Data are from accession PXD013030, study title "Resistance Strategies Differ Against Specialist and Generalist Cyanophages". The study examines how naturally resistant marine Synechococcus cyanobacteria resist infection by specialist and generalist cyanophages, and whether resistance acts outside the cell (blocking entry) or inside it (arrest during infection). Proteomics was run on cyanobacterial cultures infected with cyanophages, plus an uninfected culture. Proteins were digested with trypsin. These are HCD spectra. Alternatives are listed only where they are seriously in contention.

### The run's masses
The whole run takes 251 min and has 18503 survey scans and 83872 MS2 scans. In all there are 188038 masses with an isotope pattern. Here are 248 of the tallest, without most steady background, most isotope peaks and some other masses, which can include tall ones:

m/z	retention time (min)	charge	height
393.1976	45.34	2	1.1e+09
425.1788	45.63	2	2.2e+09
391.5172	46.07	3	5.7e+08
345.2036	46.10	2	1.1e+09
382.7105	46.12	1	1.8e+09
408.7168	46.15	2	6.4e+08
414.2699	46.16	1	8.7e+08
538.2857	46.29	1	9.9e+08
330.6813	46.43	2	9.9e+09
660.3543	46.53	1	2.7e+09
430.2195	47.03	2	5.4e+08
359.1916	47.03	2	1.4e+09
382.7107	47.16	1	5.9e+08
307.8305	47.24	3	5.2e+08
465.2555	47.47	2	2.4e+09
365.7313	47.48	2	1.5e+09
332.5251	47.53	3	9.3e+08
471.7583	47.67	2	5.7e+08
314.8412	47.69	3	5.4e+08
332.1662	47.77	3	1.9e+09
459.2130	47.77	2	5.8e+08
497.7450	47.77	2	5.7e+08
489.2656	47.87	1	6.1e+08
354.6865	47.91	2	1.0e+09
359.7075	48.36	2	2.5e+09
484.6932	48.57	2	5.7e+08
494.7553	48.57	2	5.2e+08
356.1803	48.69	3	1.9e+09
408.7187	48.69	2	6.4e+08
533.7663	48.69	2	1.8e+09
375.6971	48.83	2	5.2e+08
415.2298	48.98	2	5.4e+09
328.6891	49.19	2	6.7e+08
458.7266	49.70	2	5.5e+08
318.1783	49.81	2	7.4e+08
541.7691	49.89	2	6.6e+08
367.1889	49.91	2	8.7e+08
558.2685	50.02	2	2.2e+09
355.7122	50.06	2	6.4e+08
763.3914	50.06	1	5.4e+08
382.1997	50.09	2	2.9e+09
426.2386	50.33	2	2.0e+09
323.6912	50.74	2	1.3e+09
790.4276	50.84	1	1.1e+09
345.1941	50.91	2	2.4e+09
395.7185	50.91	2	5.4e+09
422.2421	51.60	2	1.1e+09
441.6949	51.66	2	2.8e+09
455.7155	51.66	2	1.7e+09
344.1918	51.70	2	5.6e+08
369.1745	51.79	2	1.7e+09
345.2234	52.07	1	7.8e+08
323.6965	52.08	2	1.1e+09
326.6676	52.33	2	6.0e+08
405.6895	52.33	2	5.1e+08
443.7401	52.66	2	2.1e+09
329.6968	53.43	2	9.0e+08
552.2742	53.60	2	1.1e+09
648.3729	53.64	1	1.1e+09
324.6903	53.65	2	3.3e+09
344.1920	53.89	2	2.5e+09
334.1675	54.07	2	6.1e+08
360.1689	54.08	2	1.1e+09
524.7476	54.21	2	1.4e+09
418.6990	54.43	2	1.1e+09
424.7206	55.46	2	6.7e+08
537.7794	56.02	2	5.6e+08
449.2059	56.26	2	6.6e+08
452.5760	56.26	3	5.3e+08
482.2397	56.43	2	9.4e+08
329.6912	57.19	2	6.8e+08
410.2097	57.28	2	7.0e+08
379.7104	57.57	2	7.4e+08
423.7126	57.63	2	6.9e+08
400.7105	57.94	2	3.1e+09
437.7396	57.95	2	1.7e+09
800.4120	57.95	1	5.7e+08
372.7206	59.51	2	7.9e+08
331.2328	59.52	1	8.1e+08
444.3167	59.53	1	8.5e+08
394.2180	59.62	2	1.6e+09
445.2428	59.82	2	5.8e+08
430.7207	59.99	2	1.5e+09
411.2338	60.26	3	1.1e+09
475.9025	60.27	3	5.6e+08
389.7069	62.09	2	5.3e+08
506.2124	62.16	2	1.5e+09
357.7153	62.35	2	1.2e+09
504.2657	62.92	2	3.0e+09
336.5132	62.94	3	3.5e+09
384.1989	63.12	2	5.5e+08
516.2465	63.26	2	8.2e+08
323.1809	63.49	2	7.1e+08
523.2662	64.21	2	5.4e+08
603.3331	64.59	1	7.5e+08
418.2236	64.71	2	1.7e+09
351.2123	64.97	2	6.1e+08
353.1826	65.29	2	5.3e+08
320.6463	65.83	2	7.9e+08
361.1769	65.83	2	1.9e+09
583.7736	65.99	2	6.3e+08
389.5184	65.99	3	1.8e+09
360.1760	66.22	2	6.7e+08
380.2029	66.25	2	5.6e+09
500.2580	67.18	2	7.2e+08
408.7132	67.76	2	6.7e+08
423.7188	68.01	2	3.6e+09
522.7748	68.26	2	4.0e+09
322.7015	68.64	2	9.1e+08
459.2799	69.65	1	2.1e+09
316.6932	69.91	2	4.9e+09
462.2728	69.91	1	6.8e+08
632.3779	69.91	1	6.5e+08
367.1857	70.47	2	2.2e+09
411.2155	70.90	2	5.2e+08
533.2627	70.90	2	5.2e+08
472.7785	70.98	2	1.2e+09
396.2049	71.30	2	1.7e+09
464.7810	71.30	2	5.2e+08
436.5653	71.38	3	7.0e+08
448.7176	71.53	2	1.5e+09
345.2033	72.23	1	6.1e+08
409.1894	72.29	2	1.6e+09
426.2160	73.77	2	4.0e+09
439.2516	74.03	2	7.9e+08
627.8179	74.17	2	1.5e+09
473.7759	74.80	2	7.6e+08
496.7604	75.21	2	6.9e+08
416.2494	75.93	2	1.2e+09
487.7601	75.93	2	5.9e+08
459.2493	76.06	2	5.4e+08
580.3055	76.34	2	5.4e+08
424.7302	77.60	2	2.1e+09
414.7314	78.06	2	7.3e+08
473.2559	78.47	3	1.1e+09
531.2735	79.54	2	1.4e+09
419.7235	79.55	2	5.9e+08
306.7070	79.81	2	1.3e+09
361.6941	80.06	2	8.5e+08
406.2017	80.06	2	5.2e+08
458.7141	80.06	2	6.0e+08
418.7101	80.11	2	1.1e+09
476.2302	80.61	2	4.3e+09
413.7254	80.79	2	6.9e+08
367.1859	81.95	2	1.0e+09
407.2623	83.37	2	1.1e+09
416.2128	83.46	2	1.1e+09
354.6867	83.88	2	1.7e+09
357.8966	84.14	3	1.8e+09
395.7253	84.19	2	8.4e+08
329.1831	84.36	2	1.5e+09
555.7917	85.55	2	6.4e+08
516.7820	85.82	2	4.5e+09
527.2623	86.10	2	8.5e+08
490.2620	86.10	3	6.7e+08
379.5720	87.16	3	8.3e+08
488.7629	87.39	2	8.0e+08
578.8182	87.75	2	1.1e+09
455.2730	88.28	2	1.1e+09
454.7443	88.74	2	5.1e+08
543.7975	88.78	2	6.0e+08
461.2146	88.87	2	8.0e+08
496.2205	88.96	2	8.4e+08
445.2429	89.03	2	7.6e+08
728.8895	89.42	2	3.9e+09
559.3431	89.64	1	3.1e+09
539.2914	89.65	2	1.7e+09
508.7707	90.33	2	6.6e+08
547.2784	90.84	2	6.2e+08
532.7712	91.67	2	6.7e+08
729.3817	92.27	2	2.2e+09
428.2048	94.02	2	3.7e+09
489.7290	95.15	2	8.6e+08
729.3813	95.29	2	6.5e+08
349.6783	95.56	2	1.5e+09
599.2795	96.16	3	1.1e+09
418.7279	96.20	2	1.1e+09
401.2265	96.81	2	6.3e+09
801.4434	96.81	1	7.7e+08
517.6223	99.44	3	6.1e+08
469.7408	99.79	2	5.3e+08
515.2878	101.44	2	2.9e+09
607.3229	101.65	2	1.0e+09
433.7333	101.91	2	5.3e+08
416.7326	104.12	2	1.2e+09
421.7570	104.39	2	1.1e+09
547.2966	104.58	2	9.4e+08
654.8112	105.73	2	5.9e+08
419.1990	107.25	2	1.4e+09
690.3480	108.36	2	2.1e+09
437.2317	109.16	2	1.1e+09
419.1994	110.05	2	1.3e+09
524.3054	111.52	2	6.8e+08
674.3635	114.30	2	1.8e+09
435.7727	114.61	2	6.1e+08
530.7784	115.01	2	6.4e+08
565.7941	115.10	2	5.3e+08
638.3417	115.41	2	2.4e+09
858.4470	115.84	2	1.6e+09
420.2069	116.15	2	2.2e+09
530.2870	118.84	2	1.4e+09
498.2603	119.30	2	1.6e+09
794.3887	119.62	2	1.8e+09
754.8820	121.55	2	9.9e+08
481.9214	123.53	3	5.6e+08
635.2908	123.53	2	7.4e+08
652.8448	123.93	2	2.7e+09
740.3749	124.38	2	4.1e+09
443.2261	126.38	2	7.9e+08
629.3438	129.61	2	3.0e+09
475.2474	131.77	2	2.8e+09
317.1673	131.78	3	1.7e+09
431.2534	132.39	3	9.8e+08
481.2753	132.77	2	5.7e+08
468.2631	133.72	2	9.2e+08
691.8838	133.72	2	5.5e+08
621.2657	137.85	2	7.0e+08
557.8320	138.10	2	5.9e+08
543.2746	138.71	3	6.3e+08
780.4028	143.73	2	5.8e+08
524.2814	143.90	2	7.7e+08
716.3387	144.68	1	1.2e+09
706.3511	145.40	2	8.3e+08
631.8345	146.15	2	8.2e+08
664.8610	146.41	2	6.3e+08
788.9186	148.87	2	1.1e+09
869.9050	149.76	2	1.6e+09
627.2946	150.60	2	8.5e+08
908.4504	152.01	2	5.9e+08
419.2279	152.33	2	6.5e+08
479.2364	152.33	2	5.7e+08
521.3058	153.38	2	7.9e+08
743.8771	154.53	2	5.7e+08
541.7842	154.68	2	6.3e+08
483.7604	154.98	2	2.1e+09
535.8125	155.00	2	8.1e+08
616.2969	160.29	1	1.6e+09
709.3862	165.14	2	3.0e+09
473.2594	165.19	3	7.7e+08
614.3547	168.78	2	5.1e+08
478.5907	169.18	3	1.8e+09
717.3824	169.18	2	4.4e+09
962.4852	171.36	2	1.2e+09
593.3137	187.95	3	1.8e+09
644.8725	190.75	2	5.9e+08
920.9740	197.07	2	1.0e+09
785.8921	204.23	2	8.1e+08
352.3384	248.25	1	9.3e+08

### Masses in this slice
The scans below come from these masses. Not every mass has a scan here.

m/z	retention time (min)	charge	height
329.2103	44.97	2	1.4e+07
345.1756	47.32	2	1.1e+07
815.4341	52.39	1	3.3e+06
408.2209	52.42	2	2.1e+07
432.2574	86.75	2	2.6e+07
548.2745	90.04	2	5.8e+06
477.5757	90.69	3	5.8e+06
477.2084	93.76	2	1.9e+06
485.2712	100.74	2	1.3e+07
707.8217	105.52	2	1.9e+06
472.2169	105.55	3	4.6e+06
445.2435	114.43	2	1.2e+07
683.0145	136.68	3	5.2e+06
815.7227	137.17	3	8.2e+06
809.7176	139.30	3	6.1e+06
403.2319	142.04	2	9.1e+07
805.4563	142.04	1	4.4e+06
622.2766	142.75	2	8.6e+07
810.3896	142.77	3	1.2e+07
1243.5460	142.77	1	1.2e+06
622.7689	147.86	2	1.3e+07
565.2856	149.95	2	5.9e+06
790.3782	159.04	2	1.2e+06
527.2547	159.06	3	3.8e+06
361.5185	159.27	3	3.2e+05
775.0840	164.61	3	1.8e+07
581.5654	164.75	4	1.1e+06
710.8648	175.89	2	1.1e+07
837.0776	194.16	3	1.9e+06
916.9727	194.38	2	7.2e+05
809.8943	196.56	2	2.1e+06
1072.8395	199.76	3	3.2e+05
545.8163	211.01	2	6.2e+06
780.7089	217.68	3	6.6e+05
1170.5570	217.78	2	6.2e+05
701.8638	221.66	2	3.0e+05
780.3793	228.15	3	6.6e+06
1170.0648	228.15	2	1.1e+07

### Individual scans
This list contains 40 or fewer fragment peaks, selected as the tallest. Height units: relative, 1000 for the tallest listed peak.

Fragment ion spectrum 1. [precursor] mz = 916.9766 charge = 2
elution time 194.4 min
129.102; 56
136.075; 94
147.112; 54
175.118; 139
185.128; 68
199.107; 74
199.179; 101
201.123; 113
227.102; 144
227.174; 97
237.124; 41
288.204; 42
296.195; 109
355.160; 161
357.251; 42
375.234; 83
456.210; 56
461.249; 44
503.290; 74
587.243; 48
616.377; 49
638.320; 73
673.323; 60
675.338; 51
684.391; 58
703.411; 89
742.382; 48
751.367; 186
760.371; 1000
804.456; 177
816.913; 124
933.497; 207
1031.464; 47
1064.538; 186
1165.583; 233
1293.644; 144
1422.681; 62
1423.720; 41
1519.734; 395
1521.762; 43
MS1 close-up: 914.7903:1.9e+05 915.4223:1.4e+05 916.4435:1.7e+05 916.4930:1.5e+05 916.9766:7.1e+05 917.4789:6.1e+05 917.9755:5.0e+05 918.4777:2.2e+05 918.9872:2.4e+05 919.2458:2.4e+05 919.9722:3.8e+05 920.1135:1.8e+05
Annotated peaks: y1 = 175.118, internal PE-CO = 199.107, b2 = 201.123, internal PE = 227.102, y2 = 288.204, b3-H2O = 296.195, internal PEQ = 355.160, y3 = 375.234, internal PEQT = 456.210, y4 = 503.290, internal PEQTM = 587.243, y5 = 616.377, y11-H2O++ = 638.320, y6 = 703.411, y13-H2O++ = 751.367, y13++ = 760.371, y7 = 804.456, y14++ = 816.913, y8 = 933.497, y9 = 1064.538, y10 = 1165.583, y11 = 1293.644, y12 = 1422.681, y13 = 1519.734
Call: LSIPEQTMETSLQSLR
Reliability: confident
Next best: -

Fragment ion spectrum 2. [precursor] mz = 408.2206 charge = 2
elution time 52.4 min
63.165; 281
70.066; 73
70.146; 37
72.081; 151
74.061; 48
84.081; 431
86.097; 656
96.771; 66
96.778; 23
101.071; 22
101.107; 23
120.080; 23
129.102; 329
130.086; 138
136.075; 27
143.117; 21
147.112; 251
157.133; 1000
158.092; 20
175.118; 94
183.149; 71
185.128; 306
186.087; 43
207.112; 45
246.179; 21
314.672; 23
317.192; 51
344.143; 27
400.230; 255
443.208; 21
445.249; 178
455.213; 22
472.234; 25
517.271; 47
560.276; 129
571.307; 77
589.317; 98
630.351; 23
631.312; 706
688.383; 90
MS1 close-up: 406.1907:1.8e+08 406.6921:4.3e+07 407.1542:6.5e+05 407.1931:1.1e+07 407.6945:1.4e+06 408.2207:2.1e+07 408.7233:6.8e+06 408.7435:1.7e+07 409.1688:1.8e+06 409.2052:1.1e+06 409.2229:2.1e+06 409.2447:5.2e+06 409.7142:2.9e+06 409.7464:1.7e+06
Annotated peaks: imm. L/I = 86.097, imm. Q = 101.071, a2 = 157.133, y1-NH3 = 158.092, y1 = 175.118, b2 = 185.128, y3 = 317.192, y4 = 445.249, y5 = 560.276, y6 = 631.312
Call: AIADQAAR
Reliability: confident
Next best: -

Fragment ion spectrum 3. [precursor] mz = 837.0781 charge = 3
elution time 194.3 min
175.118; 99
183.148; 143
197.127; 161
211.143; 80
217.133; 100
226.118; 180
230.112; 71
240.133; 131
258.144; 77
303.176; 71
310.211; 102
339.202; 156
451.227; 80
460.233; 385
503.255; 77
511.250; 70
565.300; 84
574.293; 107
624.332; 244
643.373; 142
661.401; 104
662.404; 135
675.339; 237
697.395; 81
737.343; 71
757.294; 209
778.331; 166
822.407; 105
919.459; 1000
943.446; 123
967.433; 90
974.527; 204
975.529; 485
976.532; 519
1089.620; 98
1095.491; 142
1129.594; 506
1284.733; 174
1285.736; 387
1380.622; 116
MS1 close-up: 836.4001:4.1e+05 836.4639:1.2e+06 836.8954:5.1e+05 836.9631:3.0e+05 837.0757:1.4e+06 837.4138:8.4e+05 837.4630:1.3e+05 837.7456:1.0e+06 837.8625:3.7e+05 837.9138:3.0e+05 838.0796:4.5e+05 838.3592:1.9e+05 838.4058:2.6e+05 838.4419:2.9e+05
Annotated peaks: y1 = 175.118, internal LP-CO = 183.148, internal LP = 211.143, internal PQ = 226.118, internal TQ = 230.112, a3 = 258.144, y2 = 303.176, internal LPQ = 339.202, y8-H2O++ = 451.227, y8++ = 460.233, y4 = 503.255, b5 = 511.250, y10++ = 565.300, y5 = 574.293, b6 = 624.332, y6 = 675.339, y7 = 822.407, y8 = 919.459, y17++ = 943.446, y10 = 1129.594, b13 = 1380.622
Call: DGLPQLPDGETQEPLPFTAAEQR
Reliability: fairly confident
Next best: -

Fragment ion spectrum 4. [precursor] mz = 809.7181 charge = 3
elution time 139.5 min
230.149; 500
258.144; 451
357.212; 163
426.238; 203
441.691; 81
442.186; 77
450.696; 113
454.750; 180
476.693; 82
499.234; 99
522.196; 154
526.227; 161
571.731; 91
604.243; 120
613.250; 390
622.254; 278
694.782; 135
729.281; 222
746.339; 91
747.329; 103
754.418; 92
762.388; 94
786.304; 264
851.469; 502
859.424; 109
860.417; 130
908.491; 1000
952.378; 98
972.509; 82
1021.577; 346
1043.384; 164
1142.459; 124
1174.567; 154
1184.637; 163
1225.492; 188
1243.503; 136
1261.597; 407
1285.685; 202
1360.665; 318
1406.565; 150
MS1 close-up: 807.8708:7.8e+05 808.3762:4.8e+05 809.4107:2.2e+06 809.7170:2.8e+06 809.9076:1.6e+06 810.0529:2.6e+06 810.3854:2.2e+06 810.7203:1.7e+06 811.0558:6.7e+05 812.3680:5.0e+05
Annotated peaks: y9++ = 426.238, y10++ = 454.750, b5-H2O = 499.234, b7 = 729.281, y8 = 754.418, b8 = 786.304, y9 = 851.469, y10 = 908.491, y11 = 1021.577, b10 = 1043.384, b11 = 1142.459, y12 = 1184.637, b12-H2O = 1225.492, b12 = 1243.503, y13 = 1285.685, b13 = 1406.565
Call: M[Oxidation]AAQVD[Dehydrated]DGPC[Carbamidomethyl]VTYIGPGGSGHLVK
Reliability: doubtful
Next best: M[Oxidation]AAQVDD[Dehydrated]GPC[Carbamidomethyl]VTYIGPGGSGHLVK (doubtful)

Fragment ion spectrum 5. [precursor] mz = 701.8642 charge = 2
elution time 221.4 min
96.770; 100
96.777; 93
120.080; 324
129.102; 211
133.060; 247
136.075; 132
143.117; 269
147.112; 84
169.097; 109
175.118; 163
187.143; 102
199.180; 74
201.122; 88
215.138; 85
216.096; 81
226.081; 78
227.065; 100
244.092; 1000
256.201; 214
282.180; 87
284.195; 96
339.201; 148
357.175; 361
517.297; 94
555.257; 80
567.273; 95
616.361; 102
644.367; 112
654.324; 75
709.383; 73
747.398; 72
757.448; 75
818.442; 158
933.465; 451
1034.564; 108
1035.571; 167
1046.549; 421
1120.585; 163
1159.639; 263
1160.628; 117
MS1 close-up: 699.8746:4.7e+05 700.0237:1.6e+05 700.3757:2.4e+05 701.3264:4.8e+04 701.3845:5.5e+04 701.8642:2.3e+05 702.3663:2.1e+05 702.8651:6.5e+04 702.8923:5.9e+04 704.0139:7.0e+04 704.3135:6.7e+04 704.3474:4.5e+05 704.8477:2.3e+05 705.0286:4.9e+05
Annotated peaks: y1-H2O = 129.102, y1 = 147.112, a2 = 216.096, b2-H2O = 226.081, b2-NH3 = 227.065, b2 = 244.092, b3 = 357.175, y4 = 517.297, b5-H2O = 567.273, y5 = 616.361, y6 = 747.398, y7 = 818.442, y8 = 933.465, y9 = 1046.549, y10 = 1159.639
Call: DQLLDAMVQELK
Reliability: confident
Next best: -

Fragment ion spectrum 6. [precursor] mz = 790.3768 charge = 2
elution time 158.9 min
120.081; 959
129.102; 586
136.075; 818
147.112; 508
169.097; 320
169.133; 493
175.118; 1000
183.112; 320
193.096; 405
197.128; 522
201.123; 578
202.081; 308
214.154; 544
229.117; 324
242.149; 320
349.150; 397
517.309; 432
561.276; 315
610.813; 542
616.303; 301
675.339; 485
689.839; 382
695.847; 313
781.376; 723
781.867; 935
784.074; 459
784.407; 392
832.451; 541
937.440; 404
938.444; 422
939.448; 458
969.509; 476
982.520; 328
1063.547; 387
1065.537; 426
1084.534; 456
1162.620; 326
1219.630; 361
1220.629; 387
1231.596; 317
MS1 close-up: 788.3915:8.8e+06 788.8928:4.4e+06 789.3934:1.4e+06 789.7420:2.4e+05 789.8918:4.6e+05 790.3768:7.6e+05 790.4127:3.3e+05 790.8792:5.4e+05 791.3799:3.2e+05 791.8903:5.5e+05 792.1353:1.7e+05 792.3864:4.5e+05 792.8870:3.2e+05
Annotated peaks: imm. F = 120.081, y1 = 175.118, b2 = 202.081, b3 = 349.150, y5 = 517.309, y11++ = 616.303, y12++ = 689.839, parent-H2O++ = 781.376, parent-NH3++ = 781.867, y8 = 832.451, y9 = 969.509, y10 = 1084.534, y11 = 1231.596
Call: NSFFDHSLDAASIR
Reliability: confident
Next best: -

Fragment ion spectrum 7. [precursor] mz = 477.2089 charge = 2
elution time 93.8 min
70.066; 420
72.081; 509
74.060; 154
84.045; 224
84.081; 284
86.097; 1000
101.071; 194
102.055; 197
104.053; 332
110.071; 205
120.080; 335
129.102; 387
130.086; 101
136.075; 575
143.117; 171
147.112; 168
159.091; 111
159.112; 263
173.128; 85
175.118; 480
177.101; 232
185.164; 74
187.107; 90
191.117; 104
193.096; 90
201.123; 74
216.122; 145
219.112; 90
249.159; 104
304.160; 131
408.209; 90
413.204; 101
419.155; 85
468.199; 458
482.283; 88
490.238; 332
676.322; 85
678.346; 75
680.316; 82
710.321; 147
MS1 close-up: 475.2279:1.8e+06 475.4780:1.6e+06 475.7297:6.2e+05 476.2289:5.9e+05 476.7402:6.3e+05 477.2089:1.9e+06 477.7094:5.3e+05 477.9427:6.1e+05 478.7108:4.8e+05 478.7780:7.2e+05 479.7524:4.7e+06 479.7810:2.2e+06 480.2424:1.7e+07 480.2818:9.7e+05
Annotated peaks: imm. E-H2O = 84.045, a1 = 101.071, imm. E = 102.055, imm. Y = 136.075, imm. W = 159.091, y1 = 175.118, y2 = 304.160, parent-H2O++ = 468.199, y3 = 490.238, y5 = 710.321
Call: QDGYWER
Reliability: confident
Next best: -

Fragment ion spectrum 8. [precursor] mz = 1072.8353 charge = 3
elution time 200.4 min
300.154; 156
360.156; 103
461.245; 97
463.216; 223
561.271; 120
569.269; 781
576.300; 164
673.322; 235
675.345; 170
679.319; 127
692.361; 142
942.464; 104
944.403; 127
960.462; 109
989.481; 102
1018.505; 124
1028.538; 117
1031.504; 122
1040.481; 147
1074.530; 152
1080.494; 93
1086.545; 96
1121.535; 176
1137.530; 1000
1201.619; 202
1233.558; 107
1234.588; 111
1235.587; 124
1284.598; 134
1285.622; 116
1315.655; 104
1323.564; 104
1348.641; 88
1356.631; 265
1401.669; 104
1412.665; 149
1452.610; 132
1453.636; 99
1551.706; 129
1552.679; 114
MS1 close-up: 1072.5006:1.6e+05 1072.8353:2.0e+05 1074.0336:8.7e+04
Annotated peaks: y8-H2O++ = 463.216, y10++ = 569.269, y6 = 679.319, b10 = 944.403, y9 = 1040.481, y10 = 1137.530, b13 = 1233.558, y11 = 1284.598, y27-NH3++ = 1348.641, y13 = 1412.665
Call: GMPTDQAATAFAAGQVDAVGAFPPYTGTAM[Oxidation]QR selected as M+2
Reliability: tentative
Next best: -

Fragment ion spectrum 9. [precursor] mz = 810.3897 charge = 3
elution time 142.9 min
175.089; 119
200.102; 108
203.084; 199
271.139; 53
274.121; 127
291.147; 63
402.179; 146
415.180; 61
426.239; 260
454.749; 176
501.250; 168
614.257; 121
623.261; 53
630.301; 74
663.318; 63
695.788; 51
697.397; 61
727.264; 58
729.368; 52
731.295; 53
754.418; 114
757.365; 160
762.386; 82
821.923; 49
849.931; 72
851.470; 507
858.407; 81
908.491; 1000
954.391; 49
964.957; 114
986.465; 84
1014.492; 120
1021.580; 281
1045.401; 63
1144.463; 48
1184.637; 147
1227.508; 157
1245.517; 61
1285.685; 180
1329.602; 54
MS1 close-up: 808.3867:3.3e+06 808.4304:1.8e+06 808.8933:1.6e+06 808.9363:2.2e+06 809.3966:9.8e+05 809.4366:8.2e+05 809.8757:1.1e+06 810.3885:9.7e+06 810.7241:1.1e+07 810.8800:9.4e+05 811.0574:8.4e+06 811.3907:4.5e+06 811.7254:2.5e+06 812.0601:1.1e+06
Annotated peaks: a2 = 175.089, internal AQ = 200.102, b2 = 203.084, internal AAQ = 271.139, b3 = 274.121, b4 = 402.179, y9++ = 426.239, y10++ = 454.749, b5 = 501.250, y7 = 697.397, b7 = 731.295, y8 = 754.418, y17++ = 849.931, y9 = 851.470, y10 = 908.491, y19++ = 964.957, y20++ = 1014.492, y11 = 1021.580, b10 = 1045.401, b11 = 1144.463, y12 = 1184.637, b12-H2O = 1227.508, b12 = 1245.517, y13 = 1285.685
Call: MAAQVDDGPC[Carbamidomethyl]VTYIGPGGSGHLVK
Reliability: confident
Next best: -

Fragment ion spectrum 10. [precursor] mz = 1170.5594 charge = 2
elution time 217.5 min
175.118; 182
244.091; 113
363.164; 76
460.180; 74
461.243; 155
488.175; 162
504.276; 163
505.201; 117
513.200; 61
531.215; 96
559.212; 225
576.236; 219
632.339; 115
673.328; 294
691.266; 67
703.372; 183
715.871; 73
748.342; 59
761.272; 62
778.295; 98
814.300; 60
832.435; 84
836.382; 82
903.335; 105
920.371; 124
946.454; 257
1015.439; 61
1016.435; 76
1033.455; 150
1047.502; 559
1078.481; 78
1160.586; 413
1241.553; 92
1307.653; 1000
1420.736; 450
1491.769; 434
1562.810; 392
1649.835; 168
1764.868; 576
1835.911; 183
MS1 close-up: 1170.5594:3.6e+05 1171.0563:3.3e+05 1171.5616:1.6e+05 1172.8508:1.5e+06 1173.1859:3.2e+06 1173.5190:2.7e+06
Annotated peaks: y1 = 175.118, b3 = 244.091, b5-NH3 = 488.175, y4 = 504.276, b5 = 505.201, b6-NH3 = 559.212, b6 = 576.236, y5 = 632.339, b7 = 691.266, y6 = 703.372, b8-NH3 = 761.272, b8 = 778.295, b10 = 920.371, y8 = 946.454, b11-H2O = 1015.439, b11-NH3 = 1016.435, b11 = 1033.455, y9 = 1047.502, y10 = 1160.586, y11 = 1307.653, y12 = 1420.736, y13 = 1491.769, y14 = 1562.810, y15 = 1649.835, y16 = 1764.868, y17 = 1835.911
Call: AGDFNAN[Deamidated]SAAIFLTNEAQSLER
Reliability: confident
Next best: -

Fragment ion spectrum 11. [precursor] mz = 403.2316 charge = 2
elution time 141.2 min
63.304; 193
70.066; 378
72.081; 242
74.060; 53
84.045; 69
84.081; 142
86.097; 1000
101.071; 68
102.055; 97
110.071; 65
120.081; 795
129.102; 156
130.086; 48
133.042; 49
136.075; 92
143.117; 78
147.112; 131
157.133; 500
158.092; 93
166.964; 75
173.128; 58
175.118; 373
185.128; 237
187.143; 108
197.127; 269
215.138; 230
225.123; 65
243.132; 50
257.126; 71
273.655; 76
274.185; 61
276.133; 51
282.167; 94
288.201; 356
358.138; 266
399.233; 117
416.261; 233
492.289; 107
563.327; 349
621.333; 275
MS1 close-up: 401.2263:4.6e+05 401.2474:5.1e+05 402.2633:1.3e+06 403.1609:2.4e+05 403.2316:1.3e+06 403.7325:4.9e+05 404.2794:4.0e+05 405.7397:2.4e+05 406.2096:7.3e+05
Annotated peaks: imm. E-H2O = 84.045, imm. L/I = 86.097, imm. E = 102.055, imm. F = 120.081, a2 = 157.133, y1-NH3 = 158.092, y1 = 175.118, b2 = 185.128, internal LE-CO = 215.138, internal LE-H2O = 225.123, internal LE = 243.132, y2 = 288.201, y4 = 492.289, y5 = 621.333
Call: ALEGFLR
Reliability: fairly confident
Next best: -

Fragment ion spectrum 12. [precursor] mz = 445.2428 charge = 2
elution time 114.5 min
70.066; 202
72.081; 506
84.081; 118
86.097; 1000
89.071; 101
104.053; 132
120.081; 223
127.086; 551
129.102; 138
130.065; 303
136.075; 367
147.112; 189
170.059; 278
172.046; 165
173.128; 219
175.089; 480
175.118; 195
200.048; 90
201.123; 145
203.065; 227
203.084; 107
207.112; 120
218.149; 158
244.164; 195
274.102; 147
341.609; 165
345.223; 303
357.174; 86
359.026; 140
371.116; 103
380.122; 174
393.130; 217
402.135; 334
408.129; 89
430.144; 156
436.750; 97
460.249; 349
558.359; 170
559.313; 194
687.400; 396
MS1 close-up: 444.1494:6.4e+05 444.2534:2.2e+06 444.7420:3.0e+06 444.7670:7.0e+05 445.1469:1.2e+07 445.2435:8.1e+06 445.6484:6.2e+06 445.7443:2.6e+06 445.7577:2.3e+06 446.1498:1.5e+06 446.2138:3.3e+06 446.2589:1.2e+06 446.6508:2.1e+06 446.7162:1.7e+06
Annotated peaks: imm. P = 70.066, imm. K-NH3 = 84.081, imm. L/I = 86.097, imm. F = 120.081, y1-H2O = 129.102, y1 = 147.112, a2 = 173.128, b2 = 201.123, y2 = 244.164
Call: SINFPSPK
Reliability: fairly confident
Next best: -

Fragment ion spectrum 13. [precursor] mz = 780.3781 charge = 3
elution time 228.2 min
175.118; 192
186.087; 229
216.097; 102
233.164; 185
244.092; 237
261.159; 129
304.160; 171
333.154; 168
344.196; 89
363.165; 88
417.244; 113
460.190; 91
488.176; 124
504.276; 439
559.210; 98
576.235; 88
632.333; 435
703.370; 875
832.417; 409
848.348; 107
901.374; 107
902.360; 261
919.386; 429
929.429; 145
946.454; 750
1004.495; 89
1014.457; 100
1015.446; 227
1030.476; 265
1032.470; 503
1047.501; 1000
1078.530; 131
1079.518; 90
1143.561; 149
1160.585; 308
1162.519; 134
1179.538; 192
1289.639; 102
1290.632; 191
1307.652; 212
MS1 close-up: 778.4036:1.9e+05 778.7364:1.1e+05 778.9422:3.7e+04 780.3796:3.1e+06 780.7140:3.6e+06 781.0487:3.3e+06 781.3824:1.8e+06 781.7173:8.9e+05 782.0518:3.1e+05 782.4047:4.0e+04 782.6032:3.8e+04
Compared with scan 10, this peptide measures about 0.99 Da lighter. Recurring here: scan 10's y1, y4, y5, y6, y8, y9, y10 and y11. Shifted by that mass: scan 10's b10 to 919.386, b11 to 1032.470.
Annotated peaks: y1 = 175.118, internal NA = 186.087, a3 = 216.097, internal IF-CO = 233.164, b3 = 244.092, internal IF = 261.159, y2 = 304.160, internal FNA = 333.154, y3 = 417.244, b5-NH3 = 488.176, y4 = 504.276, b6-NH3 = 559.210, b6 = 576.235, y5 = 632.333, y6 = 703.370, y7 = 832.417, b9 = 848.348, b10-H2O = 901.374, b10-NH3 = 902.360, b10 = 919.386, y8-NH3 = 929.429, y8 = 946.454, b11-H2O = 1014.457, b11-NH3 = 1015.446, y9-NH3 = 1030.476, b11 = 1032.470, y9 = 1047.501, y10-NH3 = 1143.561, y10 = 1160.585, b12-NH3 = 1162.519, b12 = 1179.538, y11-H2O = 1289.639, y11-NH3 = 1290.632, y11 = 1307.652
Call: AGDFNANSAAIFLTNEAQSLER
Reliability: confident
Next best: -

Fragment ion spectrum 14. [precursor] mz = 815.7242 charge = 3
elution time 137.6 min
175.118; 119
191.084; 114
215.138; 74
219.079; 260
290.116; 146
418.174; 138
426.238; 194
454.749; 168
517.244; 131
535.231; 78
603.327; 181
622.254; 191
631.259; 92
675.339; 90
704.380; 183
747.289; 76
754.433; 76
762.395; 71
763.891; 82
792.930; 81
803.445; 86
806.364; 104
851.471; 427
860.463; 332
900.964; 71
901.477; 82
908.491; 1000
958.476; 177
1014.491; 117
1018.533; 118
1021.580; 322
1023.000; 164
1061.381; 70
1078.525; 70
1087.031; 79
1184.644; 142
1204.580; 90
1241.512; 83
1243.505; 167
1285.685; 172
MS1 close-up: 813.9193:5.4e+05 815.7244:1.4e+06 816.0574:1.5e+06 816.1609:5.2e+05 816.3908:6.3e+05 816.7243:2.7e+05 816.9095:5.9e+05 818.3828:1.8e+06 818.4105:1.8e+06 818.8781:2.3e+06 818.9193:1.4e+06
Against scan 9, the neutral mass is about 16.00 Da heavier. Recurring here: that scan's y9, y9++, y10, y10++, y11, y12, y13 and y20++. Shifted by that mass: scan 9's b3 to 290.116, b4 to 418.174, b5 to 517.244, b7 to 747.289.
Annotated peaks: a2 = 191.084, b2 = 219.079, b3 = 290.116, b4 = 418.174, y9++ = 426.238, y10++ = 454.749, b5 = 517.244, b7 = 747.289, y15-H2O++ = 763.891, y9 = 851.471, y10 = 908.491, y20++ = 1014.491, y11 = 1021.580, y21++ = 1078.525, y12 = 1184.644, b12-H2O = 1243.505, y13 = 1285.685
Call: M[Oxidation]AAQVDDGPC[Carbamidomethyl]VTYIGPGGSGHLVK
Reliability: fairly confident
Next best: -

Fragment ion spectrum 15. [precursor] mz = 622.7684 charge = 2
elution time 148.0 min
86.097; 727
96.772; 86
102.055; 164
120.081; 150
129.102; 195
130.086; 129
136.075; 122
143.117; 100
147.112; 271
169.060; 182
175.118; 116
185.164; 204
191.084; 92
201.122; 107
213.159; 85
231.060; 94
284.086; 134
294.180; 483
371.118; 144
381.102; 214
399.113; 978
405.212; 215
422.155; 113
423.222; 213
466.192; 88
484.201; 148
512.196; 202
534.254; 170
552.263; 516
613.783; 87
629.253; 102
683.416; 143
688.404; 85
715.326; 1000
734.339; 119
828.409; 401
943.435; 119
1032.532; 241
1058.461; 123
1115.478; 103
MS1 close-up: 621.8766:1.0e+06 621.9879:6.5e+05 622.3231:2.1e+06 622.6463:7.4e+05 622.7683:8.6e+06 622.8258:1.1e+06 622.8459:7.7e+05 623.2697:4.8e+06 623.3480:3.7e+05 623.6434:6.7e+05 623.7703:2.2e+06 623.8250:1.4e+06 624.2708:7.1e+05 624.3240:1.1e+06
Annotated peaks: imm. L/I = 86.097, a1 = 102.055, imm. F = 120.081, y1-H2O = 129.102, y1-NH3 = 130.086, imm. Y = 136.075, y1 = 147.112, b2-H2O = 169.060, internal N[Deamidated]D = 231.060, b3-H2O = 284.086, y2 = 294.180, b4-H2O = 399.113, y3-H2O = 405.212, internal YEE = 422.155, y3 = 423.222, b5-H2O = 512.196, y4-H2O = 534.254, y4 = 552.263, y5 = 715.326, y6 = 828.409, y7 = 943.435, y8 = 1058.461, y9 = 1115.478
Call: EGN[Deamidated]DLYEEFK
Reliability: confident
Next best: -

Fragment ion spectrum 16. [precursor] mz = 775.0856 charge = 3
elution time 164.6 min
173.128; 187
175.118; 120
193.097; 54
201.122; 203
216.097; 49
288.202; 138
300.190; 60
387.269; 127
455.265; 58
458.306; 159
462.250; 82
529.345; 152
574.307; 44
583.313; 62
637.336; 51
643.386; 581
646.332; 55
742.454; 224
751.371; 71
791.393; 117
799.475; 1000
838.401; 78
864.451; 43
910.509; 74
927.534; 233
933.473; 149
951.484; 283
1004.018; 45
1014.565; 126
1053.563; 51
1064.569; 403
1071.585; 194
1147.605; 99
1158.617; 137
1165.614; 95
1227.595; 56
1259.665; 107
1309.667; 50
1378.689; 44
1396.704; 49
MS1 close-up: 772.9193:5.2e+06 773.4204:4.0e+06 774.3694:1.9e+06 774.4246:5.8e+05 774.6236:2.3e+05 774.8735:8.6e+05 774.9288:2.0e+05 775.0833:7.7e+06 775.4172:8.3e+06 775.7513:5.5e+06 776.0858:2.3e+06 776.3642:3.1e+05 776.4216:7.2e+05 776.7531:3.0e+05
Annotated peaks: a2 = 173.128, y1 = 175.118, b2 = 201.122, internal SQ = 216.097, y2 = 288.202, b3 = 300.190, y3 = 387.269, y4 = 458.306, y5 = 529.345, b11-H2O++ = 574.307, b11++ = 583.313, y6 = 643.386, b13-H2O++ = 646.332, y7 = 742.454, b7 = 751.371, b16++ = 791.393, y8 = 799.475, b8 = 838.401, y9-NH3 = 910.509, y9 = 927.534, b19++ = 933.473, b9 = 951.484, y20-NH3++ = 1004.018, y10 = 1014.565, b10 = 1064.569, y11 = 1071.585, b11-H2O = 1147.605, y12 = 1158.617, b11 = 1165.614, y13 = 1259.665, b13 = 1309.667, b14-H2O = 1378.689, b14 = 1396.704
Call: SLVQEGHSLITSGSQGVNAAVIR
Reliability: confident
Next best: -

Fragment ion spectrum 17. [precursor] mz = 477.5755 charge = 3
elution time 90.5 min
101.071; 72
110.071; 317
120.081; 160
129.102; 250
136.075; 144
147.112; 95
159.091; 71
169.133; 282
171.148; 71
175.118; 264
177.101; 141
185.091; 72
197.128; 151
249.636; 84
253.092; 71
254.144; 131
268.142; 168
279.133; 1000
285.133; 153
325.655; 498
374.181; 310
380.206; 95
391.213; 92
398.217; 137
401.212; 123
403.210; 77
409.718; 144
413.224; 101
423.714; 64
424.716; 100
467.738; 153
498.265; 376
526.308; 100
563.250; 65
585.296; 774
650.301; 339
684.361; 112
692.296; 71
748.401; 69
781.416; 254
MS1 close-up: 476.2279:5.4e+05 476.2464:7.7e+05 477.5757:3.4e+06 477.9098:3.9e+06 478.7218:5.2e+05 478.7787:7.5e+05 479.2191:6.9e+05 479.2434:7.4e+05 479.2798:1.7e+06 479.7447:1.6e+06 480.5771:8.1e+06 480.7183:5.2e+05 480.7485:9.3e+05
Annotated peaks: imm. H = 110.071, imm. F = 120.081, internal PV-CO = 169.133, y1 = 175.118, internal SP = 185.091, internal PV = 197.128, y4++ = 249.636, internal HD = 253.092, b4++ = 268.142, b2 = 285.133, b5++ = 325.655, b6++ = 374.181, b3-H2O = 380.206, y7++ = 391.213, b3 = 398.217, y3 = 401.212, b7++ = 423.714, y4 = 498.265, y5 = 585.296, b5 = 650.301, y6 = 684.361, y7 = 781.416
Call: HFIHDPVSPPER
Reliability: confident
Next best: -

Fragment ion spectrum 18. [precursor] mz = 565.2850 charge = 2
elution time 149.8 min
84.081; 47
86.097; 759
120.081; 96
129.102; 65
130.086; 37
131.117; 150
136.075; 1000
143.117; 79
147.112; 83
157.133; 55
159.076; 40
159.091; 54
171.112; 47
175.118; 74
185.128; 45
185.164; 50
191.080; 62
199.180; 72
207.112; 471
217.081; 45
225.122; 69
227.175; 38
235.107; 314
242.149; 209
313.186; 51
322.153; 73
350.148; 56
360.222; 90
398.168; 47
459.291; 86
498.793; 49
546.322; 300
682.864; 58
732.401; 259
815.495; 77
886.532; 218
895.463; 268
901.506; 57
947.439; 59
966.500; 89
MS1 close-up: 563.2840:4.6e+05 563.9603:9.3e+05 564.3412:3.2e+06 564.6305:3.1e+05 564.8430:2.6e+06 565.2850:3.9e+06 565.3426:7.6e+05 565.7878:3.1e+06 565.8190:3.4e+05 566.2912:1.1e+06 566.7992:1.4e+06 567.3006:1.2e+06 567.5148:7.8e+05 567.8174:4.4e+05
Annotated peaks: imm. K-NH3 = 84.081, y1-H2O = 129.102, y1-NH3 = 130.086, imm. Y = 136.075, y1 = 147.112, imm. W = 159.091, a2 = 207.112, b2 = 235.107, internal VNV = 313.186, internal YW-CO = 322.153, internal YW = 350.148, y3 = 360.222, b3 = 398.168, y4 = 459.291, y5 = 546.322, y6 = 732.401, y7 = 895.463, y8 = 966.500
Call: YAYWSVNVK
Reliability: confident
Next best: -

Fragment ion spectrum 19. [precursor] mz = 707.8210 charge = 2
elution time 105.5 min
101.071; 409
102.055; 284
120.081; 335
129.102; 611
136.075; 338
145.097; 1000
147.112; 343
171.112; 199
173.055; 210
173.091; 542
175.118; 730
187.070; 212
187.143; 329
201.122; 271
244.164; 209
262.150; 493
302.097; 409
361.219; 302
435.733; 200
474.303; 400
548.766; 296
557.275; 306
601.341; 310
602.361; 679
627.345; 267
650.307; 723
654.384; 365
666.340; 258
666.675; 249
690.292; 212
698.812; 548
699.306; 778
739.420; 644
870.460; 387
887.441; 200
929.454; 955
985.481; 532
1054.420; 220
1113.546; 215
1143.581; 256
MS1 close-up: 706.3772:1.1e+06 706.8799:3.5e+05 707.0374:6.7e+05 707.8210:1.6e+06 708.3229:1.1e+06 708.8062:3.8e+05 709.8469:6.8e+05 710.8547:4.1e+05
Annotated peaks: imm. Q = 101.071, imm. E = 102.055, b2 = 173.055, y1 = 175.118, internal GE = 187.070, y2 = 262.150, b3 = 302.097, y3 = 361.219, y7++ = 435.733, y4 = 474.303, y9-NH3++ = 548.766, y9++ = 557.275, y5 = 602.361, y11++ = 650.307, parent-H2O++ = 698.812, parent-NH3++ = 699.306, y6 = 739.420, y7 = 870.460, y8 = 985.481, b9 = 1054.420, y9 = 1113.546
Call: DGEQDMHQLVSR
Reliability: confident
Next best: -

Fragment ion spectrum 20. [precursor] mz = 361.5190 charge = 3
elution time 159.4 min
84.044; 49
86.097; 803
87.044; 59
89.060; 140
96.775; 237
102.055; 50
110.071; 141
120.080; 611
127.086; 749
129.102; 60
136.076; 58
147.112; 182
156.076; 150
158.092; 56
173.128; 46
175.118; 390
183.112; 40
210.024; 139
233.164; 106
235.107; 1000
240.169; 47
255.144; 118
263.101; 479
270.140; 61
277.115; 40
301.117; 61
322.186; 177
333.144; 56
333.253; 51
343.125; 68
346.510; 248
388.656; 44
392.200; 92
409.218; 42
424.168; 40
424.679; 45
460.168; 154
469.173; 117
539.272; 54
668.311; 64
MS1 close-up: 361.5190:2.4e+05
Annotated peaks: -
Call: no reliable match

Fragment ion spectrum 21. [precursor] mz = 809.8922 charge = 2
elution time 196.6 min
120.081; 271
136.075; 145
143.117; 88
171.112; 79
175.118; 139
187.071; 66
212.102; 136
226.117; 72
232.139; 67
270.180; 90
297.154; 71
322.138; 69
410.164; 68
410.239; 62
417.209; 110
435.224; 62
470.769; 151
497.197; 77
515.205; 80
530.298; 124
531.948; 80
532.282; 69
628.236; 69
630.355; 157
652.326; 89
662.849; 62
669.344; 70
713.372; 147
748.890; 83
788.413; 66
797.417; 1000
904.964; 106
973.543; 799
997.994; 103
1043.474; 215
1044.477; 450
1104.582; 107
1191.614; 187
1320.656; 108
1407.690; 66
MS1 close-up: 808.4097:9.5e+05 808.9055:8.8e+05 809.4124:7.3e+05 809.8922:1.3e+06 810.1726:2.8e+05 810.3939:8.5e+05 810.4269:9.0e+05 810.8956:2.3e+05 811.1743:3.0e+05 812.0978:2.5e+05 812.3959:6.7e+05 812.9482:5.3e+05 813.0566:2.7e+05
Annotated peaks: imm. F = 120.081, y1 = 175.118, b2 = 212.102, y2 = 232.139, internal VLG = 270.180, b4-H2O = 410.164, b5-H2O = 497.197, b5 = 515.205, b6-H2O = 628.236, y6 = 630.355, y9 = 973.543, y10 = 1104.582, y11 = 1191.614, y12 = 1320.656, y13 = 1407.690
Call: NPSESMPFVGEVLGR
Reliability: confident
Next best: -

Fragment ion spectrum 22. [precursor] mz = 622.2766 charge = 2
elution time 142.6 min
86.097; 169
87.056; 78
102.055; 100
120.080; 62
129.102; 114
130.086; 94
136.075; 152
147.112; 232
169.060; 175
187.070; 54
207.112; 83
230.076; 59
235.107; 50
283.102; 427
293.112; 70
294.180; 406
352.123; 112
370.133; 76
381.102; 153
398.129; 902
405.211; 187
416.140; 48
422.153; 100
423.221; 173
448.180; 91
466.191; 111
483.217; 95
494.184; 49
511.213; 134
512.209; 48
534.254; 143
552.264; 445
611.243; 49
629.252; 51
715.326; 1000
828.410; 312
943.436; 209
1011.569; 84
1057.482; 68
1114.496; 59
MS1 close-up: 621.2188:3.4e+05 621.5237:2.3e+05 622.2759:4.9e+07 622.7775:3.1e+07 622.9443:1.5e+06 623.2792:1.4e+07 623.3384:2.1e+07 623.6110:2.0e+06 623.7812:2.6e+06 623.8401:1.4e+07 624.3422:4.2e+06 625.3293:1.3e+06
Compared with scan 15, this peptide measures about 0.98 Da lighter. Recurring here: that scan's y1, y2, y3, y4, y5, y6 and y7. Shifted by that mass: scan 15's y8 to 1057.482, y9 to 1114.496.
Annotated peaks: imm. L/I = 86.097, imm. N = 87.056, a1 = 102.055, imm. F = 120.080, y1-H2O = 129.102, y1-NH3 = 130.086, imm. Y = 136.075, y1 = 147.112, b2-H2O = 169.060, b2 = 187.070, internal ND = 230.076, b3-H2O = 283.102, internal YE = 293.112, y2 = 294.180, b4-H2O = 398.129, y3-H2O = 405.211, b4 = 416.140, internal YEE = 422.153, y3 = 423.221, b5-H2O = 511.213, y4-H2O = 534.254, y4 = 552.264, y5 = 715.326, y6 = 828.410, y7 = 943.436, y8 = 1057.482, y9 = 1114.496
Call: EGNDLYEEFK
Reliability: confident
Next best: -

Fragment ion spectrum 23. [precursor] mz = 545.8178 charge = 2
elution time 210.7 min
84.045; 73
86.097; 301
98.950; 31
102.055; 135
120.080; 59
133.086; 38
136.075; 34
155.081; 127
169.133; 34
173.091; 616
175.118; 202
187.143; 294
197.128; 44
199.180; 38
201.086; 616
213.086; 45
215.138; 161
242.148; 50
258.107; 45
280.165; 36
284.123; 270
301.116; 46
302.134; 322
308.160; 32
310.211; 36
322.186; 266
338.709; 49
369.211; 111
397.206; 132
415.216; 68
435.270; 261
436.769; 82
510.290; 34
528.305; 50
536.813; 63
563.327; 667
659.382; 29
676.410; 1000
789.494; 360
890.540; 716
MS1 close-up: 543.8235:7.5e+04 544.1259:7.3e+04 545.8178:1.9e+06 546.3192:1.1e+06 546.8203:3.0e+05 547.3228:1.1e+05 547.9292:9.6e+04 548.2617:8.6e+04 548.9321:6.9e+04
Annotated peaks: imm. E-H2O = 84.045, imm. L/I = 86.097, imm. E = 102.055, imm. F = 120.080, a2 = 173.091, y1 = 175.118, internal TL-CO = 187.143, internal TL-H2O = 197.128, b2 = 201.086, internal TL = 215.138, internal LQ = 242.148, b3-H2O = 284.123, b3 = 302.134, y2 = 322.186, y5++ = 338.709, b4-H2O = 397.206, b4 = 415.216, y3 = 435.270, y7-H2O++ = 436.769, y8++ = 510.290, b5 = 528.305, parent-H2O++ = 536.813, y4 = 563.327, y5-NH3 = 659.382, y5 = 676.410, y6 = 789.494, y7 = 890.540
Call: AETLLQLFR
Reliability: confident
Next best: -

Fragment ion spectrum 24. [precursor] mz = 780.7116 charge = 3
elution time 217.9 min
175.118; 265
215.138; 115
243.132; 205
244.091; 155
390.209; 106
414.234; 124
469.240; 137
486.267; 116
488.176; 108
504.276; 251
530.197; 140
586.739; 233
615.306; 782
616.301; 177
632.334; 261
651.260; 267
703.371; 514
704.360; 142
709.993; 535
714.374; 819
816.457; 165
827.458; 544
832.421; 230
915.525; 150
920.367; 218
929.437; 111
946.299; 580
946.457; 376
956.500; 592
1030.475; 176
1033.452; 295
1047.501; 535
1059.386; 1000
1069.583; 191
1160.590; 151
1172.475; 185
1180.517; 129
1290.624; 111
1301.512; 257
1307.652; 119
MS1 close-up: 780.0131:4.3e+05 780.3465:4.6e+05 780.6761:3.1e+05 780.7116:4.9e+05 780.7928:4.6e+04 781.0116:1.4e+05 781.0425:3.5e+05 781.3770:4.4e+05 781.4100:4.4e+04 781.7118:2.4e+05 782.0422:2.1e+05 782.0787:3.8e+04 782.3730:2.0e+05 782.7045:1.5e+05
Annotated peaks: y1 = 175.118, internal LT = 215.138, internal LE = 243.132, b3 = 244.091, y4-H2O = 486.267, b5-NH3 = 488.176, y4 = 504.276, y5-NH3 = 615.306, y5 = 632.334, y6 = 703.371, y7 = 832.421, b10 = 920.367, y8-NH3 = 929.437, y8 = 946.457, y9-NH3 = 1030.475, b11 = 1033.452, y9 = 1047.501, y10 = 1160.590, b12 = 1180.517, y11-NH3 = 1290.624, y11 = 1307.652
Call: AGDFNAN[Deamidated]SAAIFLTNEAQSLER
Reliability: tentative
Next best: AGDFN[Deamidated]ANSAAIFLTNEAQSLER (tentative)

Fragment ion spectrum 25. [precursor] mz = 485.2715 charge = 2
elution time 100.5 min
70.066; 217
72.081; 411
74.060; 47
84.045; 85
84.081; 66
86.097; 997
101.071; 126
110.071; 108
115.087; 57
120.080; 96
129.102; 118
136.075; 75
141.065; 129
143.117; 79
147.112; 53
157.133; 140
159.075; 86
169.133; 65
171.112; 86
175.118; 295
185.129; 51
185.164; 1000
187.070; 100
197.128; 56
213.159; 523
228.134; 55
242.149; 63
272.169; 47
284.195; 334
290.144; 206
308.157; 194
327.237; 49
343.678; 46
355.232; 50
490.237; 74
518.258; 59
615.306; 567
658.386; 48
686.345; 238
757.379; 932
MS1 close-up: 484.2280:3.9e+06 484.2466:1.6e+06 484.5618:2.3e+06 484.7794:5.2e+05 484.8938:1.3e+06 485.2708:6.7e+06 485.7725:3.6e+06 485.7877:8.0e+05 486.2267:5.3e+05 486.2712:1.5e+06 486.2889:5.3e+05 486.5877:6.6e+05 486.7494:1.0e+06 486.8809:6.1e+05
Annotated peaks: imm. P = 70.066, imm. V = 72.081, imm. L/I = 86.097, internal VA-CO = 143.117, internal VA = 171.112, y1 = 175.118, a2 = 185.164, b2 = 213.159, internal VAA = 242.149, b3 = 284.195, y2 = 290.144, y5++ = 308.157, a4 = 327.237, y6++ = 343.678, b4 = 355.232, y4 = 518.258, y5 = 615.306, y6 = 686.345, y7 = 757.379
Call: LVAAPLDDR
Reliability: confident
Next best: -

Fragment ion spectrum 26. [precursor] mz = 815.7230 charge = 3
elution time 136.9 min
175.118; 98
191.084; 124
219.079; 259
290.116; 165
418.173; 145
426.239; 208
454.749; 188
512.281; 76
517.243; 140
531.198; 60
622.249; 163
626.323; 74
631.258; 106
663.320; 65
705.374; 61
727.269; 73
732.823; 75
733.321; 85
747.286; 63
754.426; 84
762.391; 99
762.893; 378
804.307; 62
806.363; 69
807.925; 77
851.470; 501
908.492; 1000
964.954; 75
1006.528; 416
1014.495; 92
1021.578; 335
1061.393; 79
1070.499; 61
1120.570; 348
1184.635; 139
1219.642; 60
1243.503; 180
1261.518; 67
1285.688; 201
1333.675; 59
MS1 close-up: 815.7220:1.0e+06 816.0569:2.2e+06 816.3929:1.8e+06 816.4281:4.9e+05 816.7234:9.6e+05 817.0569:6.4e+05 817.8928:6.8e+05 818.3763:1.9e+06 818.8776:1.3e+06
The same precursor as scan 14. Shared peaks include scan 14's y9, y9++, y10, y10++, y11, y12, y13 and y20++.
Annotated peaks: a2 = 191.084, b2 = 219.079, b3 = 290.116, b4 = 418.173, y9++ = 426.239, y10++ = 454.749, b5 = 517.243, b7 = 747.286, y8 = 754.426, b8 = 804.307, y9 = 851.470, y10 = 908.492, y19++ = 964.954, y20++ = 1014.495, y11 = 1021.578, b10 = 1061.393, y12 = 1184.635, b12-H2O = 1243.503, b12 = 1261.518, y13 = 1285.688
Call: M[Oxidation]AAQVDDGPC[Carbamidomethyl]VTYIGPGGSGHLVK
Reliability: confident
Next best: -

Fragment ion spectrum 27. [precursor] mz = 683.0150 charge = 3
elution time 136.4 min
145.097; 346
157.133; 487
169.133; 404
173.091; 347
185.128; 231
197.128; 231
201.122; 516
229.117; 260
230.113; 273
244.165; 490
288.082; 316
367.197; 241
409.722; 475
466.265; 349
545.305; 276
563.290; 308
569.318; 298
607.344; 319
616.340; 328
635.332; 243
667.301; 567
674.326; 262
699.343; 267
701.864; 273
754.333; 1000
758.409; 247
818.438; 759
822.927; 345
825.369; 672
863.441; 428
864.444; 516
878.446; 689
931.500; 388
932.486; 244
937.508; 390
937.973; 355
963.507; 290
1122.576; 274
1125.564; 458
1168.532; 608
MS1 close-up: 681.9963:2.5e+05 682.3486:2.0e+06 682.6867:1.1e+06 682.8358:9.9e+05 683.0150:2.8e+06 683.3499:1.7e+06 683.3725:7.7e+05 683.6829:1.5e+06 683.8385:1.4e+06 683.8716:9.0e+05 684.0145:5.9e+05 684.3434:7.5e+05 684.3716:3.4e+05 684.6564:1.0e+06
Annotated peaks: a2 = 145.097, b2 = 173.091, y5 = 545.305, y6 = 616.340, y13++ = 701.864, y14++ = 758.409, y15++ = 822.927, y16-H2O++ = 878.446, y17++ = 937.973
Call: TATEELSK[Carbamidomethyl]AQSDLAAAQQK
Reliability: doubtful
Next best: TATEELSKAQSD[Carbamidomethyl]LAAAQQK (doubtful)

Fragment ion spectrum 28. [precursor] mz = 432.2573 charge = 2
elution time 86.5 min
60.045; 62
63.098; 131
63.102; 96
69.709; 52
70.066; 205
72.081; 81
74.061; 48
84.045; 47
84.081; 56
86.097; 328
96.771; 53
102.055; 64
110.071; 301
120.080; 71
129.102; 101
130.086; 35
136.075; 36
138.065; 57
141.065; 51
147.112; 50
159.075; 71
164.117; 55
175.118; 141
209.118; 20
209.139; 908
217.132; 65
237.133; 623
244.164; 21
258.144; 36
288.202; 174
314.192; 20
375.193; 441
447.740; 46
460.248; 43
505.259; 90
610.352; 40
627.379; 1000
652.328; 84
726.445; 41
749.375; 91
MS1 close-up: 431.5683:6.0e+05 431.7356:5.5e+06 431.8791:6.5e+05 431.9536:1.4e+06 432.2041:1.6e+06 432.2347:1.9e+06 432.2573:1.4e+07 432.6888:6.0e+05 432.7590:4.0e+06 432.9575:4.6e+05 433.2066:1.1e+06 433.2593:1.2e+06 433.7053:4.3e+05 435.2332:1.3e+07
Annotated peaks: imm. P = 70.066, imm. V = 72.081, imm. E-H2O = 84.045, imm. L/I = 86.097, imm. E = 102.055, imm. H = 110.071, y1 = 175.118, a2 = 209.139, b2 = 237.133, y2 = 288.202, y5++ = 314.192, y5-NH3 = 610.352, y5 = 627.379, y6 = 726.445
Call: HVPLEIR
Reliability: fairly confident
Next best: -

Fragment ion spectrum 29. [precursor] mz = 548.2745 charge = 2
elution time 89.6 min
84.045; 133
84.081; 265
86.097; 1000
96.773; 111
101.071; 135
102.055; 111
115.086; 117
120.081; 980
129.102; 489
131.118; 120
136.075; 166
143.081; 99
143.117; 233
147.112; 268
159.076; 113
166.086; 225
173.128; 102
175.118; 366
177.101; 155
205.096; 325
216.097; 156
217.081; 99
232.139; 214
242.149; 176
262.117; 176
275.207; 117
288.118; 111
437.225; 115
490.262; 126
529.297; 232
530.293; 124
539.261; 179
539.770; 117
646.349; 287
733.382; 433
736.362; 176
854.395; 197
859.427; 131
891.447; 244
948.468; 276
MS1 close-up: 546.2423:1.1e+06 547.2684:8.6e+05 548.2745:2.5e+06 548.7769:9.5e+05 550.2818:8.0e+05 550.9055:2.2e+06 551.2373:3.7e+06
Annotated peaks: imm. E-H2O = 84.045, imm. E = 102.055, imm. F = 120.081, internal GT = 159.076, y1 = 175.118, a2 = 177.101, b2 = 205.096, internal GGT = 216.097, b3 = 262.117, y9-H2O++ = 437.225, y4 = 490.262, y6 = 646.349, y7 = 733.382, y9 = 891.447, y10 = 948.468
Call: FGGTSVGSVER
Reliability: confident
Next best: -

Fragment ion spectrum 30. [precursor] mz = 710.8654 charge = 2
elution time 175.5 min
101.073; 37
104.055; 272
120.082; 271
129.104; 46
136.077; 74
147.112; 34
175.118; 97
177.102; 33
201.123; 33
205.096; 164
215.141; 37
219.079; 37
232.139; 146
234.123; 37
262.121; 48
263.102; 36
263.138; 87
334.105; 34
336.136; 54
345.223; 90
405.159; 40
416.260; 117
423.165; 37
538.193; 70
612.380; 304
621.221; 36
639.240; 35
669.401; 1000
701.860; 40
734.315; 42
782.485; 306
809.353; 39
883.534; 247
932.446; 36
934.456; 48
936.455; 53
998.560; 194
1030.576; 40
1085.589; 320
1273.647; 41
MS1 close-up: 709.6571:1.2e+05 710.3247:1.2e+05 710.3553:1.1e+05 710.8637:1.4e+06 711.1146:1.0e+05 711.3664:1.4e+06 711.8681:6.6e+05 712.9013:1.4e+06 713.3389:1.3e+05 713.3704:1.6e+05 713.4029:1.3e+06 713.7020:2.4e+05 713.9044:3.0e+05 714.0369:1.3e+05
Annotated peaks: imm. M = 104.055, imm. F = 120.082, y1 = 175.118, a2 = 177.102, b2 = 205.096, internal MS = 219.079, y2 = 232.139, internal MSD = 334.105, b3 = 336.136, y3 = 345.223, b4-H2O = 405.159, y4 = 416.260, b4 = 423.165, b5 = 538.193, y6 = 612.380, b6 = 639.240, y7 = 669.401, parent-H2O++ = 701.860, b7-H2O = 734.315, y8 = 782.485, b8 = 809.353, y9 = 883.534, y10 = 998.560, y11 = 1085.589, y13 = 1273.647
Call: FGMSDTLGPVALGR
Reliability: confident
Next best: -

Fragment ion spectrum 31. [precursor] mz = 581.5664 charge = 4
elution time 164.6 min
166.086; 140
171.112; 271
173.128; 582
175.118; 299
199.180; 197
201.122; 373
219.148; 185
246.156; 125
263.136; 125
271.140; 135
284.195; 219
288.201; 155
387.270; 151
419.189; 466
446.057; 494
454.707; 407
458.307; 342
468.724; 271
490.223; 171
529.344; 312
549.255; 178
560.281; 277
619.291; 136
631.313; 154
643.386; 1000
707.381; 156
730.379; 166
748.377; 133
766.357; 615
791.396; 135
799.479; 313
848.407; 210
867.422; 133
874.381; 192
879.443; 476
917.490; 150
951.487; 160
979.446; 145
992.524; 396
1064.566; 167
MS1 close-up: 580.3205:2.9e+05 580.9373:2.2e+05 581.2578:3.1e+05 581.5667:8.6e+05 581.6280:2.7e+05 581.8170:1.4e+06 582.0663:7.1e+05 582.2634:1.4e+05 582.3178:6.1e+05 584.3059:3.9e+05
The same neutral mass as scan 16, at another charge and at about the same time. The peaks in common include that scan's b16++, y1, y2, y3, y4, y5, y6 and y8.
Annotated peaks: a2 = 173.128, y1 = 175.118, b2 = 201.122, internal GVN = 271.140, internal AVI = 284.195, y2 = 288.201, y3 = 387.270, y4 = 458.307, y5 = 529.344, y6 = 643.386, b16++ = 791.396, y8 = 799.479, b9 = 951.487, b10 = 1064.566
Call: SLVQEGHSLITSGSQGVNAAVIR
Reliability: confident
Next best: -

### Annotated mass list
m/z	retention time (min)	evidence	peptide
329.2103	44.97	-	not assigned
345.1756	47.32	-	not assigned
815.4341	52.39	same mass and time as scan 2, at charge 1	AIADQAAR
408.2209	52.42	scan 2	AIADQAAR
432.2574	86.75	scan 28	HVPLEIR
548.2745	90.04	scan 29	FGGTSVGSVER
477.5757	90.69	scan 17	HFIHDPVSPPER
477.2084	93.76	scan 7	QDGYWER
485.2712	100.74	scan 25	LVAAPLDDR
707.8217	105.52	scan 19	DGEQDMHQLVSR
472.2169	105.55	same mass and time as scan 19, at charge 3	DGEQDMHQLVSR
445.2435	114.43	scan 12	SINFPSPK
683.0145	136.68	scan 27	TATEELSK[Carbamidomethyl]AQSDLAAAQQK (only a guess)
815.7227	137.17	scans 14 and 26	M[Oxidation]AAQVDDGPC[Carbamidomethyl]VTYIGPGGSGHLVK
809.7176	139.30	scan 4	M[Oxidation]AAQVD[Dehydrated]DGPC[Carbamidomethyl]VTYIGPGGSGHLVK (only a guess)
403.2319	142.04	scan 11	ALEGFLR
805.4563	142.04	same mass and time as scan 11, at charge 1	ALEGFLR
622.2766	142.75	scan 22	EGNDLYEEFK
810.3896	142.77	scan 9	MAAQVDDGPC[Carbamidomethyl]VTYIGPGGSGHLVK
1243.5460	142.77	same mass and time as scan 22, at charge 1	EGNDLYEEFK
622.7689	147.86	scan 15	EGN[Deamidated]DLYEEFK
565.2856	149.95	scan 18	YAYWSVNVK
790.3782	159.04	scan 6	NSFFDHSLDAASIR
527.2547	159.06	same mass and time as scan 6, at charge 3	NSFFDHSLDAASIR
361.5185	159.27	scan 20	not assigned
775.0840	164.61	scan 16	SLVQEGHSLITSGSQGVNAAVIR
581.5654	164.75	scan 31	SLVQEGHSLITSGSQGVNAAVIR
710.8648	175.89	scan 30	FGMSDTLGPVALGR
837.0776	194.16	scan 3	DGLPQLPDGETQEPLPFTAAEQR
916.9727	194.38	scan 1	LSIPEQTMETSLQSLR
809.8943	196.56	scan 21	NPSESMPFVGEVLGR
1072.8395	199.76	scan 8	GMPTDQAATAFAAGQVDAVGAFPPYTGTAM[Oxidation]QR selected as M+2 (uncertain)
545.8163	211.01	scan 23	AETLLQLFR
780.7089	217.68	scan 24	AGDFNAN[Deamidated]SAAIFLTNEAQSLER (site uncertain)
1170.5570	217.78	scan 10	AGDFNAN[Deamidated]SAAIFLTNEAQSLER
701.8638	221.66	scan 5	DQLLDAMVQELK
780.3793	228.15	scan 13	AGDFNANSAAIFLTNEAQSLER
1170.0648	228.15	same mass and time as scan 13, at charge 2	AGDFNANSAAIFLTNEAQSLER